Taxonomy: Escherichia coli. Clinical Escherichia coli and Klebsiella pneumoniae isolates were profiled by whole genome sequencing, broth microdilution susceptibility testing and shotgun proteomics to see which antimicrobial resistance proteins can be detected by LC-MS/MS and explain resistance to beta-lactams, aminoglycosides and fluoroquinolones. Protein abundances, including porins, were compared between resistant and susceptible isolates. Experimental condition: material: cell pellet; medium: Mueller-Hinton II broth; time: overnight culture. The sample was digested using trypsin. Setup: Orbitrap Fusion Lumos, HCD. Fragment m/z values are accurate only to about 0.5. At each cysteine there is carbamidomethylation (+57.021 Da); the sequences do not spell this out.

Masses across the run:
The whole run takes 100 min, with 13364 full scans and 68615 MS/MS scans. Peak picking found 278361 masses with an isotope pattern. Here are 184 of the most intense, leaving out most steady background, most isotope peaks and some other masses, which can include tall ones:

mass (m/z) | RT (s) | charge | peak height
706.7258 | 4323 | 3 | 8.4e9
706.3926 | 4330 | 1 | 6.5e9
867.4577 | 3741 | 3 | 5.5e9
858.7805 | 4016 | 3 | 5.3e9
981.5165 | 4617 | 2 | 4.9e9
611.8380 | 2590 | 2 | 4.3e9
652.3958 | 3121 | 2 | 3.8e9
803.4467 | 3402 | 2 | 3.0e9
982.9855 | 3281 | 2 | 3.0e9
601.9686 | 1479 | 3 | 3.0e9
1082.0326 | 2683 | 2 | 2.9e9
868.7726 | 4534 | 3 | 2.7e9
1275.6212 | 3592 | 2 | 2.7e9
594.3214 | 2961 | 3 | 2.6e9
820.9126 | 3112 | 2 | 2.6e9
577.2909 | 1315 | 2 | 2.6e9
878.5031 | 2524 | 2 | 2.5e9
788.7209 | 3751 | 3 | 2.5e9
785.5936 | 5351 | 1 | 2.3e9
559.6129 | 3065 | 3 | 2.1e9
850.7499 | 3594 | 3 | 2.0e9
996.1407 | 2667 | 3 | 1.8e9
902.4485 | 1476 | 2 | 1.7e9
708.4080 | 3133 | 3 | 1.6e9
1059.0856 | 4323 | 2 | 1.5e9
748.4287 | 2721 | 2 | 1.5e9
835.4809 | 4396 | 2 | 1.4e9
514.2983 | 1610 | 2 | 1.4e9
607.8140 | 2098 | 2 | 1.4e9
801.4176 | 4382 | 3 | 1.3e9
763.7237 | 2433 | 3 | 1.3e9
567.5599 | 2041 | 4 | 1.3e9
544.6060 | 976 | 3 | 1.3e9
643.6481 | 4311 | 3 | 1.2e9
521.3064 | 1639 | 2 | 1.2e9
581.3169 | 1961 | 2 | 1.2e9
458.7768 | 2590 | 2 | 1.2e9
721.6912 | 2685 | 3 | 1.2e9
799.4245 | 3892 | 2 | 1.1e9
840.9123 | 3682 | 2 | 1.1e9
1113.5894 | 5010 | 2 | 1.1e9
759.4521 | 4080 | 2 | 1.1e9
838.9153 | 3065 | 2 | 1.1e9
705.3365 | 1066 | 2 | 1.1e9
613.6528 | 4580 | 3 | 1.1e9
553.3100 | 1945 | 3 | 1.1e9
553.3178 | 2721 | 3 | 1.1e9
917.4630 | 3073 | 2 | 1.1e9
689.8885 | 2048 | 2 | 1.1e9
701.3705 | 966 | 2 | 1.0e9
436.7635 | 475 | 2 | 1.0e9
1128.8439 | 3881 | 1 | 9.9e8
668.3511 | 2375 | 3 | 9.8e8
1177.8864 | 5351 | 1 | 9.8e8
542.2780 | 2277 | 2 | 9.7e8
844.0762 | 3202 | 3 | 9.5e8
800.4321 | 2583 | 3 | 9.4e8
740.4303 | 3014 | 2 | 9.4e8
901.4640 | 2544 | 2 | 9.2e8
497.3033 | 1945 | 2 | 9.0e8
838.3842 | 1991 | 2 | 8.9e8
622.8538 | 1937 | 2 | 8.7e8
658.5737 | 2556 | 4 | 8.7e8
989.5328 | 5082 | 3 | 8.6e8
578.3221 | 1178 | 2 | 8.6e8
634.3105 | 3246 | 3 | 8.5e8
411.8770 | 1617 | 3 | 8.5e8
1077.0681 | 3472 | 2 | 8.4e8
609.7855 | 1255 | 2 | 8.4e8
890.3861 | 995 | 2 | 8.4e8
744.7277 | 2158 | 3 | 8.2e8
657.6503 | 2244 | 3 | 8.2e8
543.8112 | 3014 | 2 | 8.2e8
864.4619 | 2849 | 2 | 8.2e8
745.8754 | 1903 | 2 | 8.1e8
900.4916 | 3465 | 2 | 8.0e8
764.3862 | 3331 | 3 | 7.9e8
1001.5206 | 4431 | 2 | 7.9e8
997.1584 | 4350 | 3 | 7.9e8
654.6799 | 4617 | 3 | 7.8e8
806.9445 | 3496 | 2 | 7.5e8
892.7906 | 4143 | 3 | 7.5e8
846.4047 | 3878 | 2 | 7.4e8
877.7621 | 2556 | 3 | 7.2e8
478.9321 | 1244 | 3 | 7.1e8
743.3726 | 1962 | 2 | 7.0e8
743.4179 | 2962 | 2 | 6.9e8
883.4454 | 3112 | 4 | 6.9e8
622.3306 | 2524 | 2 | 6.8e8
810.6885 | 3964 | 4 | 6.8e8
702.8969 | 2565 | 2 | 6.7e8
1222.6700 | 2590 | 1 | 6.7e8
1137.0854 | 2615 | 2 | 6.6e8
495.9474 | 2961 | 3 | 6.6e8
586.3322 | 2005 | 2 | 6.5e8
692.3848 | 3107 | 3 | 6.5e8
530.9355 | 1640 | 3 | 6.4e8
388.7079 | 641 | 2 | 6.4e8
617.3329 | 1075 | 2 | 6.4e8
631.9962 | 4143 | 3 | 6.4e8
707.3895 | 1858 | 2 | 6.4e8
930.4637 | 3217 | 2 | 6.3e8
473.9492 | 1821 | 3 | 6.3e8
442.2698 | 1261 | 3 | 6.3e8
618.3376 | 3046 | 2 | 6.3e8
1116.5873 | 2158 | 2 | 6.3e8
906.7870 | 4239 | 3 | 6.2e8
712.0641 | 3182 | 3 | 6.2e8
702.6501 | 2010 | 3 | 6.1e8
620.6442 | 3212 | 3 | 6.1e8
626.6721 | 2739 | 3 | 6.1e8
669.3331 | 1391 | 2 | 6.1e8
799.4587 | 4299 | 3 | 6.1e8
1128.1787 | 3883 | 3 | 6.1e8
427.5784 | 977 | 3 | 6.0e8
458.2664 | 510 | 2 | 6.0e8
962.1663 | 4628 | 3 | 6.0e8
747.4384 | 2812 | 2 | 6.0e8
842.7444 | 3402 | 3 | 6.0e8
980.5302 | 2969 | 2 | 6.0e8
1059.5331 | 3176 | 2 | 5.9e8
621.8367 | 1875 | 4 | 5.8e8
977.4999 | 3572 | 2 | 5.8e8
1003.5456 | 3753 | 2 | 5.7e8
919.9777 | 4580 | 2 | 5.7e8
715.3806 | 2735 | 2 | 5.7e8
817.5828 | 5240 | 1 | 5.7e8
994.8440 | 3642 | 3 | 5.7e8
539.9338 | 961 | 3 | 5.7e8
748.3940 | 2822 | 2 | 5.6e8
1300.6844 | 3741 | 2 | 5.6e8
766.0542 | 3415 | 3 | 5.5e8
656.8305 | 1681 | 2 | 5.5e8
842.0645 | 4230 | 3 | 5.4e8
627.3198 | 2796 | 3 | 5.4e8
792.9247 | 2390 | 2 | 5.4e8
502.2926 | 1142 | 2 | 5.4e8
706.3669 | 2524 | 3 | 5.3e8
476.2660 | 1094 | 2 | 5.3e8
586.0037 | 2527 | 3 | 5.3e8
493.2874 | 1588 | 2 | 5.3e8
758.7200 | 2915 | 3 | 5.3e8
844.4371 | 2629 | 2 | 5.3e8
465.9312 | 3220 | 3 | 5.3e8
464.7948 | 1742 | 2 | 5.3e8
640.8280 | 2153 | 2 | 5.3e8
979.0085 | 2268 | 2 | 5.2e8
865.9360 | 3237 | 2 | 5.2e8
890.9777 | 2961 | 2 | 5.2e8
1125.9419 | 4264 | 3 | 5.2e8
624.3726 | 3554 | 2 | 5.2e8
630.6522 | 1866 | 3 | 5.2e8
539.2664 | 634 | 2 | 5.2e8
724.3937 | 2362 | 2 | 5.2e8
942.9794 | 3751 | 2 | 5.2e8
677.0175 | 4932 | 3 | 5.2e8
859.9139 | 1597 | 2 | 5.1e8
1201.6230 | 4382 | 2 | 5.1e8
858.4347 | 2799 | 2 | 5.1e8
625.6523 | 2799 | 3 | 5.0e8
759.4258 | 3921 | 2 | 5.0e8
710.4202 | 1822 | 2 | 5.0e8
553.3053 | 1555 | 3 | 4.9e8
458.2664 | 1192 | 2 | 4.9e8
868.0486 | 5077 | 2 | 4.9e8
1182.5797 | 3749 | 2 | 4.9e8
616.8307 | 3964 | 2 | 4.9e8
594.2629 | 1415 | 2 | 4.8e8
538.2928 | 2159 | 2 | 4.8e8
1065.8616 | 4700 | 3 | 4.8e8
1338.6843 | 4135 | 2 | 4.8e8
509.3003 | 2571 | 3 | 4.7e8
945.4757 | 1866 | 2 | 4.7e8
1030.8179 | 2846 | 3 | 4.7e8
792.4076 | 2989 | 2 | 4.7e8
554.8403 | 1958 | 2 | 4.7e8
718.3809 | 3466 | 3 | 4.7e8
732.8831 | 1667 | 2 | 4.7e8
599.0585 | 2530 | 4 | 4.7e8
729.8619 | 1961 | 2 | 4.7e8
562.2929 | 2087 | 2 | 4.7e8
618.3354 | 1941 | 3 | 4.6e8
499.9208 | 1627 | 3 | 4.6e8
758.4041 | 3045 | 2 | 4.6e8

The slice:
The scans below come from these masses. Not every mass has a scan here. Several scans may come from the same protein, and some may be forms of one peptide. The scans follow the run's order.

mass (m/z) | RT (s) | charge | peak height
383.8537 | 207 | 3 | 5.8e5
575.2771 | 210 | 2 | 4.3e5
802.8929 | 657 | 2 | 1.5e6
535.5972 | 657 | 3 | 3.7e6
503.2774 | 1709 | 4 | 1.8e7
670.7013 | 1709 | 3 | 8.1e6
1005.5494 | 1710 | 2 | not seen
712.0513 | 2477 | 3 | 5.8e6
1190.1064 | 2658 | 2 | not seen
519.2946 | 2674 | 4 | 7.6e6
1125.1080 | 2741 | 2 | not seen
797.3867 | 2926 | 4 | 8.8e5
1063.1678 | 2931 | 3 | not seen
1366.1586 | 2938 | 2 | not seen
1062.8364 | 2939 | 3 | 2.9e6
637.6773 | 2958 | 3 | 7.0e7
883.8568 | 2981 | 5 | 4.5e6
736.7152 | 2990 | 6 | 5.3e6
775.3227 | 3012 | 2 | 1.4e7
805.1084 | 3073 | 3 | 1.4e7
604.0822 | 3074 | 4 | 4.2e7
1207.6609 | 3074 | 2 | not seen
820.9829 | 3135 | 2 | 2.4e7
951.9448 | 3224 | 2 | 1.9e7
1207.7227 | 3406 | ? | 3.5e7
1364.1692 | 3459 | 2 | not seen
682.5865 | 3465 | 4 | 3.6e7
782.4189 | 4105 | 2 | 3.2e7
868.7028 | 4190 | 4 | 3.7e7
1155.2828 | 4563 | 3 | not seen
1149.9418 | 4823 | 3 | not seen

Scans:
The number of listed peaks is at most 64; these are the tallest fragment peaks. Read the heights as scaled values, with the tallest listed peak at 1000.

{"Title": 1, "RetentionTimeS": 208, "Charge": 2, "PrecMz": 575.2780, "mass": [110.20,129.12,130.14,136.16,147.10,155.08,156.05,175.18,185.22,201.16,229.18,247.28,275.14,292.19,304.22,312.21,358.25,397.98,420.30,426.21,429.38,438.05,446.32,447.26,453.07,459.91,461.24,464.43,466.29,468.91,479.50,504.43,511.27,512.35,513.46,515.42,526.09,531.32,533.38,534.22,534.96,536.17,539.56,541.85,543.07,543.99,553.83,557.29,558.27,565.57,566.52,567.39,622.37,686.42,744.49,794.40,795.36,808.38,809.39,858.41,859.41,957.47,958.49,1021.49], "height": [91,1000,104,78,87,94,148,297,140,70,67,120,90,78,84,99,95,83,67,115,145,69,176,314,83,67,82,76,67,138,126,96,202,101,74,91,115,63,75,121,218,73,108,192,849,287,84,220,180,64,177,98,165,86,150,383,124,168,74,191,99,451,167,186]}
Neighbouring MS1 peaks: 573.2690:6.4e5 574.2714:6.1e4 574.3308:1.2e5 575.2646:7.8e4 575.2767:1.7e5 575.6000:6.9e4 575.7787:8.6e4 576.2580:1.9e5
Interpretation: KYGDM[Oxidation]INHR, 0.99
Protein: Exoribonuclease 2 (rnb, P30850)
Peak assignments:
175.18 y1+
312.21 y2+
426.21 y3+
539.56 y4+
686.42 y5+
858.41 y7+
1021.49 y8+
511.27 y8++
292.19 b2+
464.43 b4+
275.14 b2-NH3+
446.32 b4-H2O+
447.26 b4-NH3+
957.47 b8-H2O+
566.52 p-H2O++
110.20 imm H
136.16 imm Y
859.41 y7+ M+1

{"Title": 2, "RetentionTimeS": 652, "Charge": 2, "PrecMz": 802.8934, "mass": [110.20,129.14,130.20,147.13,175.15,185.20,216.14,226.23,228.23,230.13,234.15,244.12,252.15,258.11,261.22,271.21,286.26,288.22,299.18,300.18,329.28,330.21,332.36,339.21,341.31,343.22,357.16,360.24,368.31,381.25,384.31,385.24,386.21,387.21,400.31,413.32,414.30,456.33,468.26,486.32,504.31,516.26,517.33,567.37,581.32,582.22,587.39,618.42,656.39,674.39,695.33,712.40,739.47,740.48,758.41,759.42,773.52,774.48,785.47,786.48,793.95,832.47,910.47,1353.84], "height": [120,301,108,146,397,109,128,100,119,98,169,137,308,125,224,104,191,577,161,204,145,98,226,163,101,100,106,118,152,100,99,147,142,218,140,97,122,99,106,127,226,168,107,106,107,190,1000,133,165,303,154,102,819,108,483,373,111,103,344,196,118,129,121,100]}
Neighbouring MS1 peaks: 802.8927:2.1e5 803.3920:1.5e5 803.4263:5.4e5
Interpretation: GGHSGGEIHVGLGN[Deamidated]ANK, 0.90
Protein: Cytosol non-specific dipeptidase (pepD, P15288)
Peak assignments:
147.13 y1+
261.22 y2+
332.36 y3+
504.31 y5+
674.39 y7+
773.52 y8+
387.21 y8++
910.47 y9+
1353.84 y14+
252.15 b3+
339.21 b4+
582.22 b7+
695.33 b8+
832.47 b9+
129.14 y1-H2O+
486.32 y5-H2O+
656.39 y7-H2O+
234.15 b3-H2O+
368.31 a5+
793.95 p-H2O++
110.20 imm H

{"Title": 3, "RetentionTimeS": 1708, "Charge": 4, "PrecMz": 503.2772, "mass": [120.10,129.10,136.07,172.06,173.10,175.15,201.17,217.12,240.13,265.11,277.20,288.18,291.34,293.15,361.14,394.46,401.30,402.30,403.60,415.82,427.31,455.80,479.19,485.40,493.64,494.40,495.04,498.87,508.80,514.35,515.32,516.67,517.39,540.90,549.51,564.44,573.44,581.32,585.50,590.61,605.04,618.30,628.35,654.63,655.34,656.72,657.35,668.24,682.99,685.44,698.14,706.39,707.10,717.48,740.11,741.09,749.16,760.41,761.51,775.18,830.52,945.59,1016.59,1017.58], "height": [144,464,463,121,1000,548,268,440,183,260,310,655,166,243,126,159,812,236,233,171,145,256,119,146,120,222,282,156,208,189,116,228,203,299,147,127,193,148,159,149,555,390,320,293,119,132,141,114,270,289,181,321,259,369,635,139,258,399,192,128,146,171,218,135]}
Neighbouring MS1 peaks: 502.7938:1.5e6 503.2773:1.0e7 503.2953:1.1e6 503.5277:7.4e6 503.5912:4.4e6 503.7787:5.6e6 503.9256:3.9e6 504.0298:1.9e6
Interpretation: EKGFHVERDQVGNILIR, 0.99
Protein: Cytosol non-specific dipeptidase (pepD, P15288)
Peak assignments:
175.15 y1+
288.18 y2+
401.30 y3+
201.17 y3++
514.35 y4+
628.35 y5+
685.44 y6+
657.35 y11++
706.39 y12++
775.18 y13++
749.16 b13++
240.13 b2-H2O+
581.32 b5-H2O+
540.90 b9-H2O++
605.04 b10-H2O++
682.99 b12-H2O++
740.11 b13-H2O++
498.87 p-H2O++++
120.10 imm F
402.30 y3+ M+1

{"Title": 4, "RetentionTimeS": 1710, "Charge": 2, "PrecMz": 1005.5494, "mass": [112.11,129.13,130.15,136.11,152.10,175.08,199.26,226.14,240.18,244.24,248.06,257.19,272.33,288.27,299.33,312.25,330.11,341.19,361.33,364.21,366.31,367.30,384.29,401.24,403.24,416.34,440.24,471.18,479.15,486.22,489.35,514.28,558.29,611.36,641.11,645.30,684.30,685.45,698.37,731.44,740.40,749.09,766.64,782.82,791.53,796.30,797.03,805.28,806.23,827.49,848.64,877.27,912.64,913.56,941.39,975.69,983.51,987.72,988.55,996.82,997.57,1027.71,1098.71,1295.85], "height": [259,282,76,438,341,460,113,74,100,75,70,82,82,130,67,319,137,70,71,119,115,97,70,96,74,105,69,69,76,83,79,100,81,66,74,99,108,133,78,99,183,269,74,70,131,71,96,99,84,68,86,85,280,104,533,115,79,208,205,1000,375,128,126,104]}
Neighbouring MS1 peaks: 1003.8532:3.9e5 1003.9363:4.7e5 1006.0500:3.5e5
Same neutral mass as scan 3, in a different charge state and at about the same time. The peaks in common include that scan's b13++, y1+, y2+, y3+, y4+ and y6+.
Interpretation: EKGFHVERDQVGNILIR, 0.99
Protein: Cytosol non-specific dipeptidase (pepD, P15288)
Peak assignments:
175.08 y1+
288.27 y2+
401.24 y3+
514.28 y4+
685.45 y6+
912.64 y8+
1027.71 y9+
848.64 y14++
877.27 y15++
941.39 y16++
698.37 b6+
827.49 b7+
983.51 b8+
1098.71 b9+
749.09 b13++
384.29 y3-NH3+
611.36 y5-NH3+
1295.85 y11-NH3+
240.18 b2-H2O+
996.82 p-H2O++
913.56 y8+ M+1

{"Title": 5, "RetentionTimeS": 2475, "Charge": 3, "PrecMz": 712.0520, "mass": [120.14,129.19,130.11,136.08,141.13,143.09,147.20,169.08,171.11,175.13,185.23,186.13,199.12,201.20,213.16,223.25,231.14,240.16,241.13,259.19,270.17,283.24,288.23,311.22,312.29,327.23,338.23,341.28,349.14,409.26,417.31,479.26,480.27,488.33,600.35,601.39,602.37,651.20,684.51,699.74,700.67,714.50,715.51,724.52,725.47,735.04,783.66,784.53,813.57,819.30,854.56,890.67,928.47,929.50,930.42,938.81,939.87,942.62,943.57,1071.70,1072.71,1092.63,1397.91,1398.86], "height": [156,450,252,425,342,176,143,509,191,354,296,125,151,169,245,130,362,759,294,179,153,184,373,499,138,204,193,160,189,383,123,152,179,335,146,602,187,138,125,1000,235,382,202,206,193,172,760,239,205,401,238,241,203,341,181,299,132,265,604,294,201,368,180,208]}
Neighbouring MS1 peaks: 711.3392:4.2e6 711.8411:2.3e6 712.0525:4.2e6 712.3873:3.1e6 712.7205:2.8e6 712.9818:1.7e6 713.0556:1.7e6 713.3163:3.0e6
Interpretation: LGVAFNQM[Oxidation]ADNINALIASKK, 0.75
Peak assignments:
147.20 y1+
479.26 y9++
1071.70 y10+
171.11 b2+
270.17 b3+
341.28 b4+
488.33 b5+
129.19 y1-H2O+
143.09 a2+
120.14 imm F
1072.71 y10+ M+1

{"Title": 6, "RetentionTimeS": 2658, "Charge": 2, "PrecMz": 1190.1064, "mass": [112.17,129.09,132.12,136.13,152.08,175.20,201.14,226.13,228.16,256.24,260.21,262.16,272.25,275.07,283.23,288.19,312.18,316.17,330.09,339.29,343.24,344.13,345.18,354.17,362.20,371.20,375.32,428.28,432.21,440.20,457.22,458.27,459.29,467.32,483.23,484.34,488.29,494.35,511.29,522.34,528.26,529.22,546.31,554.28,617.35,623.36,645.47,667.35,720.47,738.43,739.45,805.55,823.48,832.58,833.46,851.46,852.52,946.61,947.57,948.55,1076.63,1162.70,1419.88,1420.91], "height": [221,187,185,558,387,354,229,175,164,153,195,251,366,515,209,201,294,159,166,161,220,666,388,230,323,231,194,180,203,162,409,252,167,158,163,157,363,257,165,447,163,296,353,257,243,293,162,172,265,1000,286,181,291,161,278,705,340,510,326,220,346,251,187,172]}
Interpretation: NCSLAVLNSGSLTDNSKELLSR with an M+1 precursor, 0.98
Protein: Pyrimidine/purine nucleotide 5'-monophosphate nucleosidase (ppnN, P0ADS0)
Peak assignments:
175.20 y1+
262.16 y2+
375.32 y3+
488.29 y4+
832.58 y7+
946.61 y8+
1162.70 y10+
1419.88 y13+
275.07 b2+
362.20 b3+
546.31 b5+
645.47 b6+
344.13 b3-H2O+
457.22 b4-H2O+
528.26 b5-H2O+
529.22 b5-NH3+
617.35 y5+ or a6+
947.57 y8+ M+1
1420.91 y13+ M+1

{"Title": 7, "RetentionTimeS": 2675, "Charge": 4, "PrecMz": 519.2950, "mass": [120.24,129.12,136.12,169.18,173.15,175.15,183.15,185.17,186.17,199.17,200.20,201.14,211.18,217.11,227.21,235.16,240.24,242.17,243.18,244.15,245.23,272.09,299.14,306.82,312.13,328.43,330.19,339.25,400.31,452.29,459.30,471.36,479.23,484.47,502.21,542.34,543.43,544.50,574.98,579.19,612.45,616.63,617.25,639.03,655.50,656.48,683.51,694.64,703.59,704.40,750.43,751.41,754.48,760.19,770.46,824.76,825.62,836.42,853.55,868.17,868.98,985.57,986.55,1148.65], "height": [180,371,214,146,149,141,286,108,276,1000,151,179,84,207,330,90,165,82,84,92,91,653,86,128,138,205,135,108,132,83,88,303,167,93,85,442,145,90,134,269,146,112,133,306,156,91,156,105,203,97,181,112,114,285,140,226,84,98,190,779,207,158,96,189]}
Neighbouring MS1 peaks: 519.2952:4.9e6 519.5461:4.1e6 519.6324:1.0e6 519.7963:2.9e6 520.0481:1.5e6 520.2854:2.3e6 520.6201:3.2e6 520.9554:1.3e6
Interpretation: IIISELEKYSQDLAAKPR, 0.99
Protein: GTPase Obg (obg, Q8X9K7)
Peak assignments:
175.15 y1+
272.09 y2+
400.31 y3+
471.36 y4+
542.34 y5+
655.50 y6+
328.43 y6++
770.46 y7+
985.57 y9+
1148.65 y10+
574.98 y10++
639.03 y11++
703.59 y12++
760.19 y13++
824.76 y14++
868.17 y15++
227.21 b2+
199.17 a2+
136.12 imm Y
543.43 y5+ M+1
986.55 y9+ M+1

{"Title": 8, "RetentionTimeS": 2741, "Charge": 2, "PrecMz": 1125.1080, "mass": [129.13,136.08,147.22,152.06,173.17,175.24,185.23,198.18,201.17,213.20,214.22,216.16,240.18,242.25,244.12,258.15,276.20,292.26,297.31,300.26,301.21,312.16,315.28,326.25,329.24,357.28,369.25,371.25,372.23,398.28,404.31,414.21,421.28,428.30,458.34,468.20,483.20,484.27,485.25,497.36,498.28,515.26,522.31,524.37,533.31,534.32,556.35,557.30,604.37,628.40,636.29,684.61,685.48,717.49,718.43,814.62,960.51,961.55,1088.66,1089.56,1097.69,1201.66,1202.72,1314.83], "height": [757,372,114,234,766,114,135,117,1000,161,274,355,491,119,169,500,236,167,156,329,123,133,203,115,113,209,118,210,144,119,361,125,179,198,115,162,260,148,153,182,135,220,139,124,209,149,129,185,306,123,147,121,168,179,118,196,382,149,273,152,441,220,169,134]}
Interpretation: SLVNTYQEILKNELAEKEK, 0.99
Protein: Cytosol non-specific dipeptidase (pepD, P15288)
Peak assignments:
147.22 y1+
276.20 y2+
404.31 y3+
533.31 y4+
604.37 y5+
717.49 y6+
960.51 y8+
1088.66 y9+
1201.66 y10+
1314.83 y11+
201.17 b2+
300.26 b3+
414.21 b4+
515.26 b5+
129.13 y1-H2O+
258.15 y2-H2O+
497.36 b5-H2O+
173.17 a2+
136.08 imm Y
961.55 y8+ M+1
1089.56 y9+ M+1
1202.72 y10+ M+1

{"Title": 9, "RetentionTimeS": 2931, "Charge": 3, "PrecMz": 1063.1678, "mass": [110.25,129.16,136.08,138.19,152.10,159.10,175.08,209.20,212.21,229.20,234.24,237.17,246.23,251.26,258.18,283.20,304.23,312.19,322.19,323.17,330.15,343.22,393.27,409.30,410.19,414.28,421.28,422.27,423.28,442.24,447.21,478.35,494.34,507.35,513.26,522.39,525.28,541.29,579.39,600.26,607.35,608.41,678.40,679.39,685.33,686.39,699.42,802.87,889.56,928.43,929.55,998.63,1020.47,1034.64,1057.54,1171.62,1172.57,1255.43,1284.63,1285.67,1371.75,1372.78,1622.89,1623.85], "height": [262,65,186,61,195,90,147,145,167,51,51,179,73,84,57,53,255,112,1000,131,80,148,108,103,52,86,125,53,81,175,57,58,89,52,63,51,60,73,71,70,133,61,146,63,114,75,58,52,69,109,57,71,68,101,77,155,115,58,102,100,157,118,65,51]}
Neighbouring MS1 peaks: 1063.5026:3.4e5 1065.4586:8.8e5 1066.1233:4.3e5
Interpretation: ALHVGEAPNMVVCWGGHSINENEYLYAR with an M+1 precursor, 0.85
Protein: Pyrimidine/purine nucleotide 5'-monophosphate nucleosidase (ppnN, P0ADS0)
Peak assignments:
175.08 y1+
246.23 y2+
409.30 y3+
522.39 y4+
685.33 y5+
343.22 y5++
928.43 y7+
1057.54 y8+
1171.62 y9+
1284.63 y10+
1371.75 y11+
1622.89 y14+
1034.64 y17++
322.19 b3+
421.28 b4+
478.35 b5+
607.35 b6+
678.40 b7+
889.56 b9+
1020.47 b10+
229.20 y2-NH3+
393.27 a4+
579.39 a6+
304.23 b3-H2O+ or b6++
110.25 imm H
136.08 imm Y
159.10 imm W
608.41 b6+ M+1
679.39 b7+ M+1
929.55 y7+ M+1
1172.57 y9+ M+1
1285.67 y10+ M+1
1372.78 y11+ M+1
1623.85 y14+ M+1

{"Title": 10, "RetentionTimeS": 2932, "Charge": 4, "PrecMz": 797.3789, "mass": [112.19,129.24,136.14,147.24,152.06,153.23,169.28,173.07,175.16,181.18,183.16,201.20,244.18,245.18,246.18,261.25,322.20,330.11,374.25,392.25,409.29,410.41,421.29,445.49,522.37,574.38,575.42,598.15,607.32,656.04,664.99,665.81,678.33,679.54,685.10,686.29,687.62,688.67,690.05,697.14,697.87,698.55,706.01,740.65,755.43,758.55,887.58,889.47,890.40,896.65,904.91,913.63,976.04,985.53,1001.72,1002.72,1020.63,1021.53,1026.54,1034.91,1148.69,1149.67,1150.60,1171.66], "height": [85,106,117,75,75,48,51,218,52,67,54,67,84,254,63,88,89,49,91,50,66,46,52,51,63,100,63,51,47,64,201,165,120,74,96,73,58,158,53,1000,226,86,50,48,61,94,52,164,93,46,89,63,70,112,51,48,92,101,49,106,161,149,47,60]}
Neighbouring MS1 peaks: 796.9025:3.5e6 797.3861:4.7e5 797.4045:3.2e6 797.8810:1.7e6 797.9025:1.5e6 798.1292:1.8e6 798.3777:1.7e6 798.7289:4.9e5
Interpretation: ALHVGEAPNMVVCWGGHSINENEYLYAR, 0.99
Protein: Pyrimidine/purine nucleotide 5'-monophosphate nucleosidase (ppnN, P0ADS0)
Peak assignments:
175.16 y1+
409.29 y3+
522.37 y4+
1171.66 y9+
904.91 y15++
1034.91 y17++
322.20 b3+
421.29 b4+
607.32 b6+
678.33 b7+
889.47 b9+
1020.63 b10+
392.25 y3-NH3+
976.04 y16-H2O++
136.14 imm Y
890.40 b9+ M+1

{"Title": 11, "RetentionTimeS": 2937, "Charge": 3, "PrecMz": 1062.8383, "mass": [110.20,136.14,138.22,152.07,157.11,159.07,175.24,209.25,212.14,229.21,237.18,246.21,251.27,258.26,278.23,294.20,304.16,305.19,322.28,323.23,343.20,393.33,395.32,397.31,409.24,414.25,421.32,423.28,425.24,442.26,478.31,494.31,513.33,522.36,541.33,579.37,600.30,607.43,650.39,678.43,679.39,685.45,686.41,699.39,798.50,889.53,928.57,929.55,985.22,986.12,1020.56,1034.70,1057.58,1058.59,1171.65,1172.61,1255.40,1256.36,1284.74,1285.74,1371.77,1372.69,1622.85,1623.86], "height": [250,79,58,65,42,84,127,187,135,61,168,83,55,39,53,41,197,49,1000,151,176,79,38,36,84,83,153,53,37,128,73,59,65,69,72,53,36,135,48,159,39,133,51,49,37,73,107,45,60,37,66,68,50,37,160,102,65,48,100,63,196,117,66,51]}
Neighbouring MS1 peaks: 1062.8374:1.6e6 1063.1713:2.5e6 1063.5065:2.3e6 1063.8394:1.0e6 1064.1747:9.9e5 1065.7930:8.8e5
The same neutral mass as scan 10, in a different charge state and at about the same time. Recurring here: scan 10's b7+, b9+, b10+, y1+, y3+, y4+, y9+ and y17++.
Interpretation: ALHVGEAPNMVVCWGGHSINENEYLYAR, 0.99
Protein: Pyrimidine/purine nucleotide 5'-monophosphate nucleosidase (ppnN, P0ADS0)
Peak assignments:
175.24 y1+
246.21 y2+
409.24 y3+
522.36 y4+
685.45 y5+
343.20 y5++
928.57 y7+
1057.58 y8+
1171.65 y9+
1284.74 y10+
1371.77 y11+
1622.85 y14+
985.22 y16++
1034.70 y17++
1255.40 y21++
322.28 b3+
421.32 b4+
478.31 b5+
607.43 b6+
678.43 b7+
889.53 b9+
1020.56 b10+
229.21 y2-NH3+
294.20 a3+
393.33 a4+
579.37 a6+
304.16 b6++ or b3-H2O+
110.20 imm H
136.14 imm Y
159.07 imm W
679.39 b7+ M+1
929.55 y7+ M+1
1058.59 y8+ M+1
1172.61 y9+ M+1
1285.74 y10+ M+1
1372.69 y11+ M+1
1623.86 y14+ M+1

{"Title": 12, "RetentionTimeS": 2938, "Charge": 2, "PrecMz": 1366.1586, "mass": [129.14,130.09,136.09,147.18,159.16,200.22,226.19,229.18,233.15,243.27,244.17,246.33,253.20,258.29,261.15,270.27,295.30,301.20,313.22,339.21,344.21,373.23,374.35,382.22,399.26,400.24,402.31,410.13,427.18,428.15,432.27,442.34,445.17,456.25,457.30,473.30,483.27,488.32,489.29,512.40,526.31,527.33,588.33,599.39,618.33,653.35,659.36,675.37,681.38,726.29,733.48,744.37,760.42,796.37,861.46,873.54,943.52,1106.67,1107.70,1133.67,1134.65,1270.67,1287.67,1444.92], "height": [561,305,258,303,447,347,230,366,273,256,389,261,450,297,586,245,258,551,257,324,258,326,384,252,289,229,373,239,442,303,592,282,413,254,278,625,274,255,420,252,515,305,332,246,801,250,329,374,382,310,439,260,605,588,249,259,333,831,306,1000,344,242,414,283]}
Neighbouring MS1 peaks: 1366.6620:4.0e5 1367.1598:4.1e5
Interpretation: NNDTVHDFTKDPIQPYIDGEWVK, 0.99
Protein: Cytosol non-specific dipeptidase (pepD, P15288)
Peak assignments:
147.18 y1+
246.33 y2+
432.27 y3+
618.33 y5+
733.48 y6+
1106.67 y9+
1444.92 y12+
229.18 b2+
344.21 b3+
445.17 b4+
681.38 b6+
796.37 b7+
943.52 b8+
1287.67 b11+
129.14 y1-H2O+
427.18 b4-H2O+
526.31 b5-H2O+
1270.67 b11-NH3+
653.35 a6+
136.09 imm Y
159.16 imm W
1107.70 y9+ M+1

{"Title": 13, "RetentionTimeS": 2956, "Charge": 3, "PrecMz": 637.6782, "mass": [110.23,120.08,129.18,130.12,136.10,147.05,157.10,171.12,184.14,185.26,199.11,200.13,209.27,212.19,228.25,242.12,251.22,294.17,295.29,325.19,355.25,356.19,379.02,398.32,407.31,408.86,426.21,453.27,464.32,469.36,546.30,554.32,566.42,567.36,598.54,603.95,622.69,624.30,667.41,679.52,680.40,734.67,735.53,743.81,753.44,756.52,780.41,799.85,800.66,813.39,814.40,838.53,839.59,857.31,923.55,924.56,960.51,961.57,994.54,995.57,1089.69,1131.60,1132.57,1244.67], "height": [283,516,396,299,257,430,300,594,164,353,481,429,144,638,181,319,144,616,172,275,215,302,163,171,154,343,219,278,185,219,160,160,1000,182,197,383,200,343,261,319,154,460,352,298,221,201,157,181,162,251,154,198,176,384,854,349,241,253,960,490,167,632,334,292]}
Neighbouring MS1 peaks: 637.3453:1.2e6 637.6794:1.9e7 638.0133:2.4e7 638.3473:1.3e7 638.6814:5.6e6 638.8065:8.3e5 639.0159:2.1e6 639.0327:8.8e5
Interpretation: TPNIQIIHAGLECGLFK, 0.99
Protein: Cytosol non-specific dipeptidase (pepD, P15288)
Peak assignments:
147.05 y1+
294.17 y2+
407.31 y3+
464.32 y4+
624.30 y5+
753.44 y6+
923.55 y8+
994.54 y9+
1131.60 y10+
566.42 y10++
1244.67 y11+
622.69 y11++
679.52 y12++
799.85 y14++
857.31 y15++
603.95 y16+++
199.11 b2+
157.10 b3++
426.21 b4+
554.32 b5+
667.41 b6+
780.41 b7+
129.18 y1-H2O+
171.12 a2+
453.27 y8-H2O++ or y12+++
743.81 y13++ or b14-H2O++
120.08 imm F
924.56 y8+ M+1
995.57 y9+ M+1
1132.57 y10+ M+1

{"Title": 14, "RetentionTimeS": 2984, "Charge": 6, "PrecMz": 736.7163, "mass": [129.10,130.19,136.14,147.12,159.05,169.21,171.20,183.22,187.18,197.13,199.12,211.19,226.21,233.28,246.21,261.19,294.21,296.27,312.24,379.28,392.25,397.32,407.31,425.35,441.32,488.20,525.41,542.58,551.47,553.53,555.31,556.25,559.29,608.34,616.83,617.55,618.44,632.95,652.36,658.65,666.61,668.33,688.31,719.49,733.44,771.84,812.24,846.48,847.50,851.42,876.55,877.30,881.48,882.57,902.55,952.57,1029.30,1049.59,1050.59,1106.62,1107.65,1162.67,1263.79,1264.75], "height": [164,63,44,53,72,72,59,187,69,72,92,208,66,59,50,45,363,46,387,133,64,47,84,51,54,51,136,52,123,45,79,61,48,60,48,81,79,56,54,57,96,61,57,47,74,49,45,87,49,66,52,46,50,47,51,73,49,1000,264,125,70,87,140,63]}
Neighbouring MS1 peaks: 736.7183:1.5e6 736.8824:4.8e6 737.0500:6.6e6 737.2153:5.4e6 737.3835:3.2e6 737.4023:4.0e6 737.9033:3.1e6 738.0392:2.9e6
Relative to scan 12, the neutral mass is about 1683.95 Da heavier. The peaks in common include that scan's y1+, y2+, y6+ and y9+.
Interpretation: KPVVLQAHLDMVPQKNNDTVHDFTKDPIQPYIDGEWVK, 0.90
Protein: Cytosol non-specific dipeptidase (pepD, P15288)
Peak assignments:
147.12 y1+
246.21 y2+
733.44 y6+
846.48 y7+
1106.62 y9+
226.21 b2+
551.47 b10++
666.61 b12++
129.10 y1-H2O+
407.31 b4-NH3+
719.49 b7-NH3+
136.14 imm Y
159.05 imm W
847.50 y7+ M+1
1107.65 y9+ M+1

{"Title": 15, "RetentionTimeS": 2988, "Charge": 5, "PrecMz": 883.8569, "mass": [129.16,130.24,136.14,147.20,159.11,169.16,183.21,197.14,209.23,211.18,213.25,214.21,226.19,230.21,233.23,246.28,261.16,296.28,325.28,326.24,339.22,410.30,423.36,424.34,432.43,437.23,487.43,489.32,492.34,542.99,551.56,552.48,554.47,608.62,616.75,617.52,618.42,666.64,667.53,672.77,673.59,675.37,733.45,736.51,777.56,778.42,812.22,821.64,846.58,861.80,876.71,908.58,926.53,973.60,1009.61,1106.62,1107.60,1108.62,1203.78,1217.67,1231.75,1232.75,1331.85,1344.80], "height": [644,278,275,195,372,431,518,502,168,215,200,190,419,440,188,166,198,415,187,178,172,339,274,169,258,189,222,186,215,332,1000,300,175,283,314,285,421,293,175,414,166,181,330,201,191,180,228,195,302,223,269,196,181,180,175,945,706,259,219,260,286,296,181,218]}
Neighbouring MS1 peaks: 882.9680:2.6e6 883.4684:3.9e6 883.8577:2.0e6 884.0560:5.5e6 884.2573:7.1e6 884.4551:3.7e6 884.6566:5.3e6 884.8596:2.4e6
The same neutral mass as scan 14, in a different charge state and at about the same time. Shared peaks include that scan's b2+, b10++, b12++, y1+, y2+, y6+, y7+ and y9+.
Interpretation: KPVVLQAHLDMVPQKNNDTVHDFTKDPIQPYIDGEWVK, 0.90
Protein: Cytosol non-specific dipeptidase (pepD, P15288)
Peak assignments:
147.20 y1+
246.28 y2+
432.43 y3+
618.42 y5+
733.45 y6+
846.58 y7+
1009.61 y8+
1106.62 y9+
226.19 b2+
325.28 b3+
736.51 b7+
551.56 b10++
1232.75 b11+
1331.85 b12+
666.64 b12++
876.71 b23+++
129.16 y1-H2O+
1217.67 y10-NH3+
209.23 b2-NH3+
1231.75 b22-H2O++
136.14 imm Y
159.11 imm W
1107.60 y9+ M+1

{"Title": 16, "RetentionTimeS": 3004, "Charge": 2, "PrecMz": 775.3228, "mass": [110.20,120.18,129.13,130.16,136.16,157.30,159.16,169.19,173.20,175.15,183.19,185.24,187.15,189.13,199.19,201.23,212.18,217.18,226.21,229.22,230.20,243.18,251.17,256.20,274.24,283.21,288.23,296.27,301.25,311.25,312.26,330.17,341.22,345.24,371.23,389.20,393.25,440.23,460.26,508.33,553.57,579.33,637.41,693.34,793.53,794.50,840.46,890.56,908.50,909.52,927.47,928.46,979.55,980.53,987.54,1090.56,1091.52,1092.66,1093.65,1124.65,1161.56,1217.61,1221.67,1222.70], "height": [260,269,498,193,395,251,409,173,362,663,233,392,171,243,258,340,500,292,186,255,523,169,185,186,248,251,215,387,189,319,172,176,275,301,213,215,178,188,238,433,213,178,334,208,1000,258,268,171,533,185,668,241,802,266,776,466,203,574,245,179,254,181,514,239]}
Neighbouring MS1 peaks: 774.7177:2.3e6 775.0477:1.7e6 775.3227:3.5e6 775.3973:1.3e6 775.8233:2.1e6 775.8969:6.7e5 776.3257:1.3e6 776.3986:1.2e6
Interpretation: DTGDAYSFNWSMR, 0.99
Protein: Pyrimidine/purine nucleotide 5'-monophosphate nucleosidase (ppnN, P0ADS0)
Peak assignments:
175.15 y1+
393.25 y3+
579.33 y4+
693.34 y5+
840.46 y6+
927.47 y7+
1090.56 y8+
1161.56 y9+
217.18 b2+
274.24 b3+
389.20 b4+
460.26 b5+
157.30 y1-H2O+
288.23 y2-H2O+
199.19 b2-H2O+
256.20 b3-H2O+
371.23 b4-H2O+
189.13 a2+
120.18 imm F
136.16 imm Y
159.16 imm W
928.46 y7+ M+1
1091.52 y8+ M+1

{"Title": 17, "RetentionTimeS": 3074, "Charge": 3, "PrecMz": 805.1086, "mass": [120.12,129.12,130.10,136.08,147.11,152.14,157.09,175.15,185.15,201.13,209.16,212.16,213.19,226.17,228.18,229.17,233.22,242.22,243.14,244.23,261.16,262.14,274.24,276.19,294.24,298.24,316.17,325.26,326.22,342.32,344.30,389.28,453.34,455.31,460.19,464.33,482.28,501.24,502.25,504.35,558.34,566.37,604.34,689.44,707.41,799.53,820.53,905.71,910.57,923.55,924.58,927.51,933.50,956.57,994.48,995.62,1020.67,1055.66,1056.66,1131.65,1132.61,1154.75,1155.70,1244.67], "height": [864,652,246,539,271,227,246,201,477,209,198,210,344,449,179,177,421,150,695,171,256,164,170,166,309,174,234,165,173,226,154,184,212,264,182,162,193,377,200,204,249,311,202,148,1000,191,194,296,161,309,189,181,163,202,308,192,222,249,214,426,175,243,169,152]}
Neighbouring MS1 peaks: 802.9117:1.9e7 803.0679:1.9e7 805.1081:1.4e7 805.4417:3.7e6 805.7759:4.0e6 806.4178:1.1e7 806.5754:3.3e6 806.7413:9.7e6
Against scan 13, the neutral mass is about 502.29 Da heavier. Recurring here: scan 13's y1+, y2+, y4+, y8+, y9+, y10+, y10++ and y11+.
Interpretation: LFNKTPNIQIIHAGLECGLFK, 0.99
Protein: Cytosol non-specific dipeptidase (pepD, P15288)
Peak assignments:
147.11 y1+
294.24 y2+
464.33 y4+
923.55 y8+
994.48 y9+
1131.65 y10+
566.37 y10++
1244.67 y11+
905.71 y16++
261.16 b2+
604.34 b5+
707.41 b19+++
129.12 y1-H2O+
276.19 y2-H2O+
389.28 y3-H2O+
243.14 b2-H2O+
910.57 b8-H2O+
233.22 a2+
120.12 imm F
924.58 y8+ M+1
995.62 y9+ M+1
1132.61 y10+ M+1

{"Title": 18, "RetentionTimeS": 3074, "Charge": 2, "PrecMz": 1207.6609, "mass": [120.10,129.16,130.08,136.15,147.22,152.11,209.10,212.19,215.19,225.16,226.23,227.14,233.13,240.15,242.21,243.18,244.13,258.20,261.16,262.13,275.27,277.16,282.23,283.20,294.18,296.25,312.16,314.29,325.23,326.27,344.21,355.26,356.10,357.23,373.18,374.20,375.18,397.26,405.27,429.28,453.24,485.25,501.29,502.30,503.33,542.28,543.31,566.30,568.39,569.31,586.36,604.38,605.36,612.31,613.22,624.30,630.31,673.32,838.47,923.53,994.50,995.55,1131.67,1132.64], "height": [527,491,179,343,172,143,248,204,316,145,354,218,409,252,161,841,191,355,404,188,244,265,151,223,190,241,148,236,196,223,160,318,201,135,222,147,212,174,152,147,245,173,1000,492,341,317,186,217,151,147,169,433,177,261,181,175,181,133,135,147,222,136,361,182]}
Interpretation: LFNKTPNIQIIHAGLECGLFK with an M+1 precursor, 0.98
Protein: Cytosol non-specific dipeptidase (pepD, P15288)
Peak assignments:
147.22 y1+
294.18 y2+
624.30 y5+
923.53 y8+
994.50 y9+
1131.67 y10+
566.30 y10++
261.16 b2+
375.18 b3+
604.38 b5+
129.16 y1-H2O+
277.16 y2-NH3+
243.18 b2-H2O+
485.25 b4-H2O+
586.36 b5-H2O+
233.13 a2+
673.32 a6+
120.10 imm F
605.36 b5+ M+1
995.55 y9+ M+1
1132.64 y10+ M+1

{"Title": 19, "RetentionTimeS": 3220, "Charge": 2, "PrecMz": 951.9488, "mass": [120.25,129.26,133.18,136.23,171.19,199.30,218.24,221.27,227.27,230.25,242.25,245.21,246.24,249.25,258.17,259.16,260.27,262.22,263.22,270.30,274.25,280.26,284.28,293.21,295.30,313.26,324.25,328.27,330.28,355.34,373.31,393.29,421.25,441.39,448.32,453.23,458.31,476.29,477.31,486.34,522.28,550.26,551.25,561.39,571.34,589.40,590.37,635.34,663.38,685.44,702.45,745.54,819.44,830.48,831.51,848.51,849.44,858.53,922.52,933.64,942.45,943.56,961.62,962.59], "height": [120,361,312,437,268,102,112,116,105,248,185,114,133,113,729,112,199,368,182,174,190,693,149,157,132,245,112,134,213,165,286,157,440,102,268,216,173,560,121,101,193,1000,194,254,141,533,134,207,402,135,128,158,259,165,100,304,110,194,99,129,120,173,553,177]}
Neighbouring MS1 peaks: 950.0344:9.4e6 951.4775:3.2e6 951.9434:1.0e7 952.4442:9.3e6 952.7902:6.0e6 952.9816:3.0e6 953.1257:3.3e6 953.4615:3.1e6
Interpretation: MKLPGSAYIPCYEICT, 0.99
Protein: Pyrimidine/purine nucleotide 5'-monophosphate nucleosidase (ppnN, P0ADS0)
Peak assignments:
120.25 y1+
280.26 y2+
393.29 y3+
522.28 y4+
942.45 y7+
260.27 b2+
373.31 b3+
848.51 b8+
961.62 b9+
242.25 b2-H2O+
355.34 b3-H2O+
830.48 b8-H2O+
933.64 a9+
685.44 b7+ or y5+
136.23 imm Y
849.44 b8+ M+1
962.59 b9+ M+1

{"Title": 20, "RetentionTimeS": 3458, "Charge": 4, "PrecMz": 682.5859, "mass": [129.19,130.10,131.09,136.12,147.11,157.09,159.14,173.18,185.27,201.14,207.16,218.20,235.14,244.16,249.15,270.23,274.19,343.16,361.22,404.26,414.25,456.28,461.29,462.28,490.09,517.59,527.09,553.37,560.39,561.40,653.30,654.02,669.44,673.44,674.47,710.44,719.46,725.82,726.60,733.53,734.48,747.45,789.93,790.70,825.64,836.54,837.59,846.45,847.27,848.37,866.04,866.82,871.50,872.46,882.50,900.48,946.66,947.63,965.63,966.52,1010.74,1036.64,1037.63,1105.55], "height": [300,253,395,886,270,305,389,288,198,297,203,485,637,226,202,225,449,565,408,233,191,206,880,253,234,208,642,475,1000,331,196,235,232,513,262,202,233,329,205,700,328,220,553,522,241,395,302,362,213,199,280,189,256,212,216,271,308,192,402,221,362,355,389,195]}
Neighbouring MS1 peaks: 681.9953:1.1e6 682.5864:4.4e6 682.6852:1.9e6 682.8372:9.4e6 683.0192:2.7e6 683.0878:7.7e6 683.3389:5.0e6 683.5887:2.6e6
Interpretation: ICSIPHPSYHEEQLAEYIVGWAK, 0.99
Protein: Cytosol non-specific dipeptidase (pepD, P15288)
Peak assignments:
147.11 y1+
218.20 y2+
404.26 y3+
461.29 y4+
560.39 y5+
673.44 y6+
836.54 y7+
965.63 y8+
1036.64 y9+
1010.74 y17++
274.19 b2+
361.22 b3+
725.82 b12++
789.93 b13++
527.09 b13+++
846.45 b14++
946.66 b16++
129.19 y1-H2O+
201.14 y2-NH3+
343.16 b3-H2O+
456.28 b4-H2O+
553.37 b5-H2O+
136.12 imm Y
159.14 imm W
462.28 y4+ M+1
561.40 y5+ M+1
674.47 y6+ M+1
966.52 y8+ M+1

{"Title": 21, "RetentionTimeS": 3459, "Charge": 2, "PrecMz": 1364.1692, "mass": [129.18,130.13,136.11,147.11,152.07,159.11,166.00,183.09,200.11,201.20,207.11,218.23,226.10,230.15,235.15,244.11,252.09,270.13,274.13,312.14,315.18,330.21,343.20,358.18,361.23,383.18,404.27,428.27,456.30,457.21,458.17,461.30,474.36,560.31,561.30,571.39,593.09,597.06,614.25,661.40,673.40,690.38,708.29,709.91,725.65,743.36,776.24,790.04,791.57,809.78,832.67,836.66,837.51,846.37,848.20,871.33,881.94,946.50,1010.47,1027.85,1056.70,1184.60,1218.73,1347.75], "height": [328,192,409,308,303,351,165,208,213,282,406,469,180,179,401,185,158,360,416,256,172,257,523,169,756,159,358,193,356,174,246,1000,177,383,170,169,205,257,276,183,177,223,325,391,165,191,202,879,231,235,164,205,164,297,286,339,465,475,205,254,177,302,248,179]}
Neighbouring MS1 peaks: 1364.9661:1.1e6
Same neutral mass as scan 20, at another charge and at about the same time. Recurring here: that scan's b16++, y1+, y2+, y3+, y4+, y5+, y6+ and y17++.
Interpretation: ICSIPHPSYHEEQLAEYIVGWAK, 0.99
Protein: Cytosol non-specific dipeptidase (pepD, P15288)
Peak assignments:
147.11 y1+
218.23 y2+
404.27 y3+
461.30 y4+
560.31 y5+
673.40 y6+
1010.47 y17++
274.13 b2+
361.23 b3+
474.36 b4+
571.39 b5+
708.29 b6+
661.40 b11++
790.04 b13++
881.94 b15++
946.50 b16++
129.18 y1-H2O+
200.11 y2-H2O+
201.20 y2-NH3+
343.20 b3-H2O+
456.30 b4-H2O+
690.38 b6-H2O+
136.11 imm Y
159.11 imm W
561.30 y5+ M+1

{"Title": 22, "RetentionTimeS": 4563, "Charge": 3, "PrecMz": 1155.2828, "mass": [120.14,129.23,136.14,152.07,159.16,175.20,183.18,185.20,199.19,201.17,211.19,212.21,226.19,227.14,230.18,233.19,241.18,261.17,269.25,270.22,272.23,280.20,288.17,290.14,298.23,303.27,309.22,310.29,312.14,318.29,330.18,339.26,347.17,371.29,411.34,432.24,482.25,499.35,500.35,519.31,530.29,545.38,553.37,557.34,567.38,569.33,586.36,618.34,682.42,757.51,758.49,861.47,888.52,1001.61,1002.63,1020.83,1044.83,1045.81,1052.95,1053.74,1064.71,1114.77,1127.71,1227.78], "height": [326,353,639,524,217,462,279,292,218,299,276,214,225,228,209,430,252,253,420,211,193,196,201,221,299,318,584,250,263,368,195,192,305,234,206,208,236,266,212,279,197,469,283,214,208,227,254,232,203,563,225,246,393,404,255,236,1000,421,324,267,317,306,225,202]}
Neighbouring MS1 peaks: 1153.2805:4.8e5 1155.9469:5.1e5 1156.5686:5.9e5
Interpretation: FIGM[Oxidation]TEPSIIAAEPPNPLVNELIIMPDIEKR, 0.90
Protein: Pyrimidine/purine nucleotide 5'-monophosphate nucleosidase (ppnN, P0ADS0)
Peak assignments:
175.20 y1+
303.27 y2+
432.24 y3+
545.38 y4+
757.51 y6+
888.52 y7+
1001.61 y8+
1114.77 y9+
1227.78 y10+
1044.83 y18++
261.17 b2+
318.29 b3+
861.47 b8-H2O+
233.19 a2+
120.14 imm F
758.49 y6+ M+1
1002.63 y8+ M+1

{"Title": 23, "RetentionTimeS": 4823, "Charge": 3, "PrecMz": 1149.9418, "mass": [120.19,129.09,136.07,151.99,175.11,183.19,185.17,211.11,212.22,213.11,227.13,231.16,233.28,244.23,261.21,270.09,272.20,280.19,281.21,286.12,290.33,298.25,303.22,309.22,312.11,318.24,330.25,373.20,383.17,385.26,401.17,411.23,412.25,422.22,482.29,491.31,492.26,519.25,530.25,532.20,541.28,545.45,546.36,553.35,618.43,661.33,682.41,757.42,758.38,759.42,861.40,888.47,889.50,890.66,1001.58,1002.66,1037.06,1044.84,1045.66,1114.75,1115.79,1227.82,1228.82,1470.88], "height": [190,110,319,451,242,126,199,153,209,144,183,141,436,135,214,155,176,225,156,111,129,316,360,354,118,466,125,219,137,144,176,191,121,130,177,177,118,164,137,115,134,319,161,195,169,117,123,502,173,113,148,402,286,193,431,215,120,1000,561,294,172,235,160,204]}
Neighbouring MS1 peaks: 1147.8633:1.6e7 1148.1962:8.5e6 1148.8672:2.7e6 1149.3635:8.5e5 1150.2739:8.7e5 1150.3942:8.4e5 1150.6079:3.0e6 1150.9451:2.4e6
Compared with scan 22, the neutral mass is about 16.02 Da lighter. Shared peaks include scan 22's y2+, y4+, y6+, y7+, y8+, y9+, y10+ and y18++.
Interpretation: FIGMTEPSIIAAEPPNPLVNELIIMPDIEKR, 0.90
Protein: Pyrimidine/purine nucleotide 5'-monophosphate nucleosidase (ppnN, P0ADS0)
Peak assignments:
175.11 y1+
303.22 y2+
545.45 y4+
757.42 y6+
888.47 y7+
1001.58 y8+
1114.75 y9+
1227.82 y10+
1470.88 y12+
1044.84 y18++
261.21 b2+
318.24 b3+
661.33 b6-H2O+
233.28 a2+
290.33 a3+
120.19 imm F
889.50 y7+ M+1
1002.66 y8+ M+1
1115.79 y9+ M+1
1228.82 y10+ M+1

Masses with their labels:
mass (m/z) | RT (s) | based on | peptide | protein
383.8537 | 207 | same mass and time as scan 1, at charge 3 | KYGDM[Oxidation]INHR | rnb
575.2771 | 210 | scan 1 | KYGDM[Oxidation]INHR | rnb
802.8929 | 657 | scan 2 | GGHSGGEIHVGLGN[Deamidated]ANK | pepD
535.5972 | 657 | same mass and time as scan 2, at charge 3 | GGHSGGEIHVGLGN[Deamidated]ANK | pepD
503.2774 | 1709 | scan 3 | EKGFHVERDQVGNILIR | pepD
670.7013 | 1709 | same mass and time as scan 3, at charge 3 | EKGFHVERDQVGNILIR | pepD
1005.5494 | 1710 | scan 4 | EKGFHVERDQVGNILIR | pepD
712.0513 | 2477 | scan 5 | LGVAFNQM[Oxidation]ADNINALIASKK (uncertain) | -
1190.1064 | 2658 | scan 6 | NCSLAVLNSGSLTDNSKELLSR with an M+1 precursor | ppnN
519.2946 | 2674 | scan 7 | IIISELEKYSQDLAAKPR | obg
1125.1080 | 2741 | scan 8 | SLVNTYQEILKNELAEKEK | pepD
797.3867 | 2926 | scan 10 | ALHVGEAPNMVVCWGGHSINENEYLYAR | ppnN
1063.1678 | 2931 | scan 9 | ALHVGEAPNMVVCWGGHSINENEYLYAR with an M+1 precursor | ppnN
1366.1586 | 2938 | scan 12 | NNDTVHDFTKDPIQPYIDGEWVK | pepD
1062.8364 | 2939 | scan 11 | ALHVGEAPNMVVCWGGHSINENEYLYAR | ppnN
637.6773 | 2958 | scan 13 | TPNIQIIHAGLECGLFK | pepD
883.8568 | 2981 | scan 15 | KPVVLQAHLDMVPQKNNDTVHDFTKDPIQPYIDGEWVK | pepD
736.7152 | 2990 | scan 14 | KPVVLQAHLDMVPQKNNDTVHDFTKDPIQPYIDGEWVK | pepD
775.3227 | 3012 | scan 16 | DTGDAYSFNWSMR | ppnN
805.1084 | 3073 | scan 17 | LFNKTPNIQIIHAGLECGLFK | pepD
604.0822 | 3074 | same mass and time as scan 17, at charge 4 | LFNKTPNIQIIHAGLECGLFK | pepD
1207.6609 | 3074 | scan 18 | LFNKTPNIQIIHAGLECGLFK with an M+1 precursor | pepD
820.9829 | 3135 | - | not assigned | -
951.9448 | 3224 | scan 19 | MKLPGSAYIPCYEICT | ppnN
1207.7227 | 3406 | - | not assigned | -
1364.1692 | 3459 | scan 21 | ICSIPHPSYHEEQLAEYIVGWAK | pepD
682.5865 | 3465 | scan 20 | ICSIPHPSYHEEQLAEYIVGWAK | pepD
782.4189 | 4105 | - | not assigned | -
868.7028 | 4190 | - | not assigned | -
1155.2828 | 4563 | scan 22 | FIGM[Oxidation]TEPSIIAAEPPNPLVNELIIMPDIEKR | ppnN
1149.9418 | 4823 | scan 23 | FIGMTEPSIIAAEPPNPLVNELIIMPDIEKR | ppnN

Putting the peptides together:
- Scans 2, 3, 4, 8, 12, 13, 14, 15, 17, 18, 20 and 21: 8 peptides of Cytosol non-specific dipeptidase (pepD, P15288). These scans cover residues 19-58, 69-106, 213-229, 278-296 and 418-438 of its 485 residues.
- Scans 6, 9, 10, 11, 16, 19, 22 and 23: 5 peptides of Pyrimidine/purine nucleotide 5'-monophosphate nucleosidase (ppnN, P0ADS0). These scans cover residues 36-57, 141-168, 211-241, 342-354 and 439-454 of its 454 residues.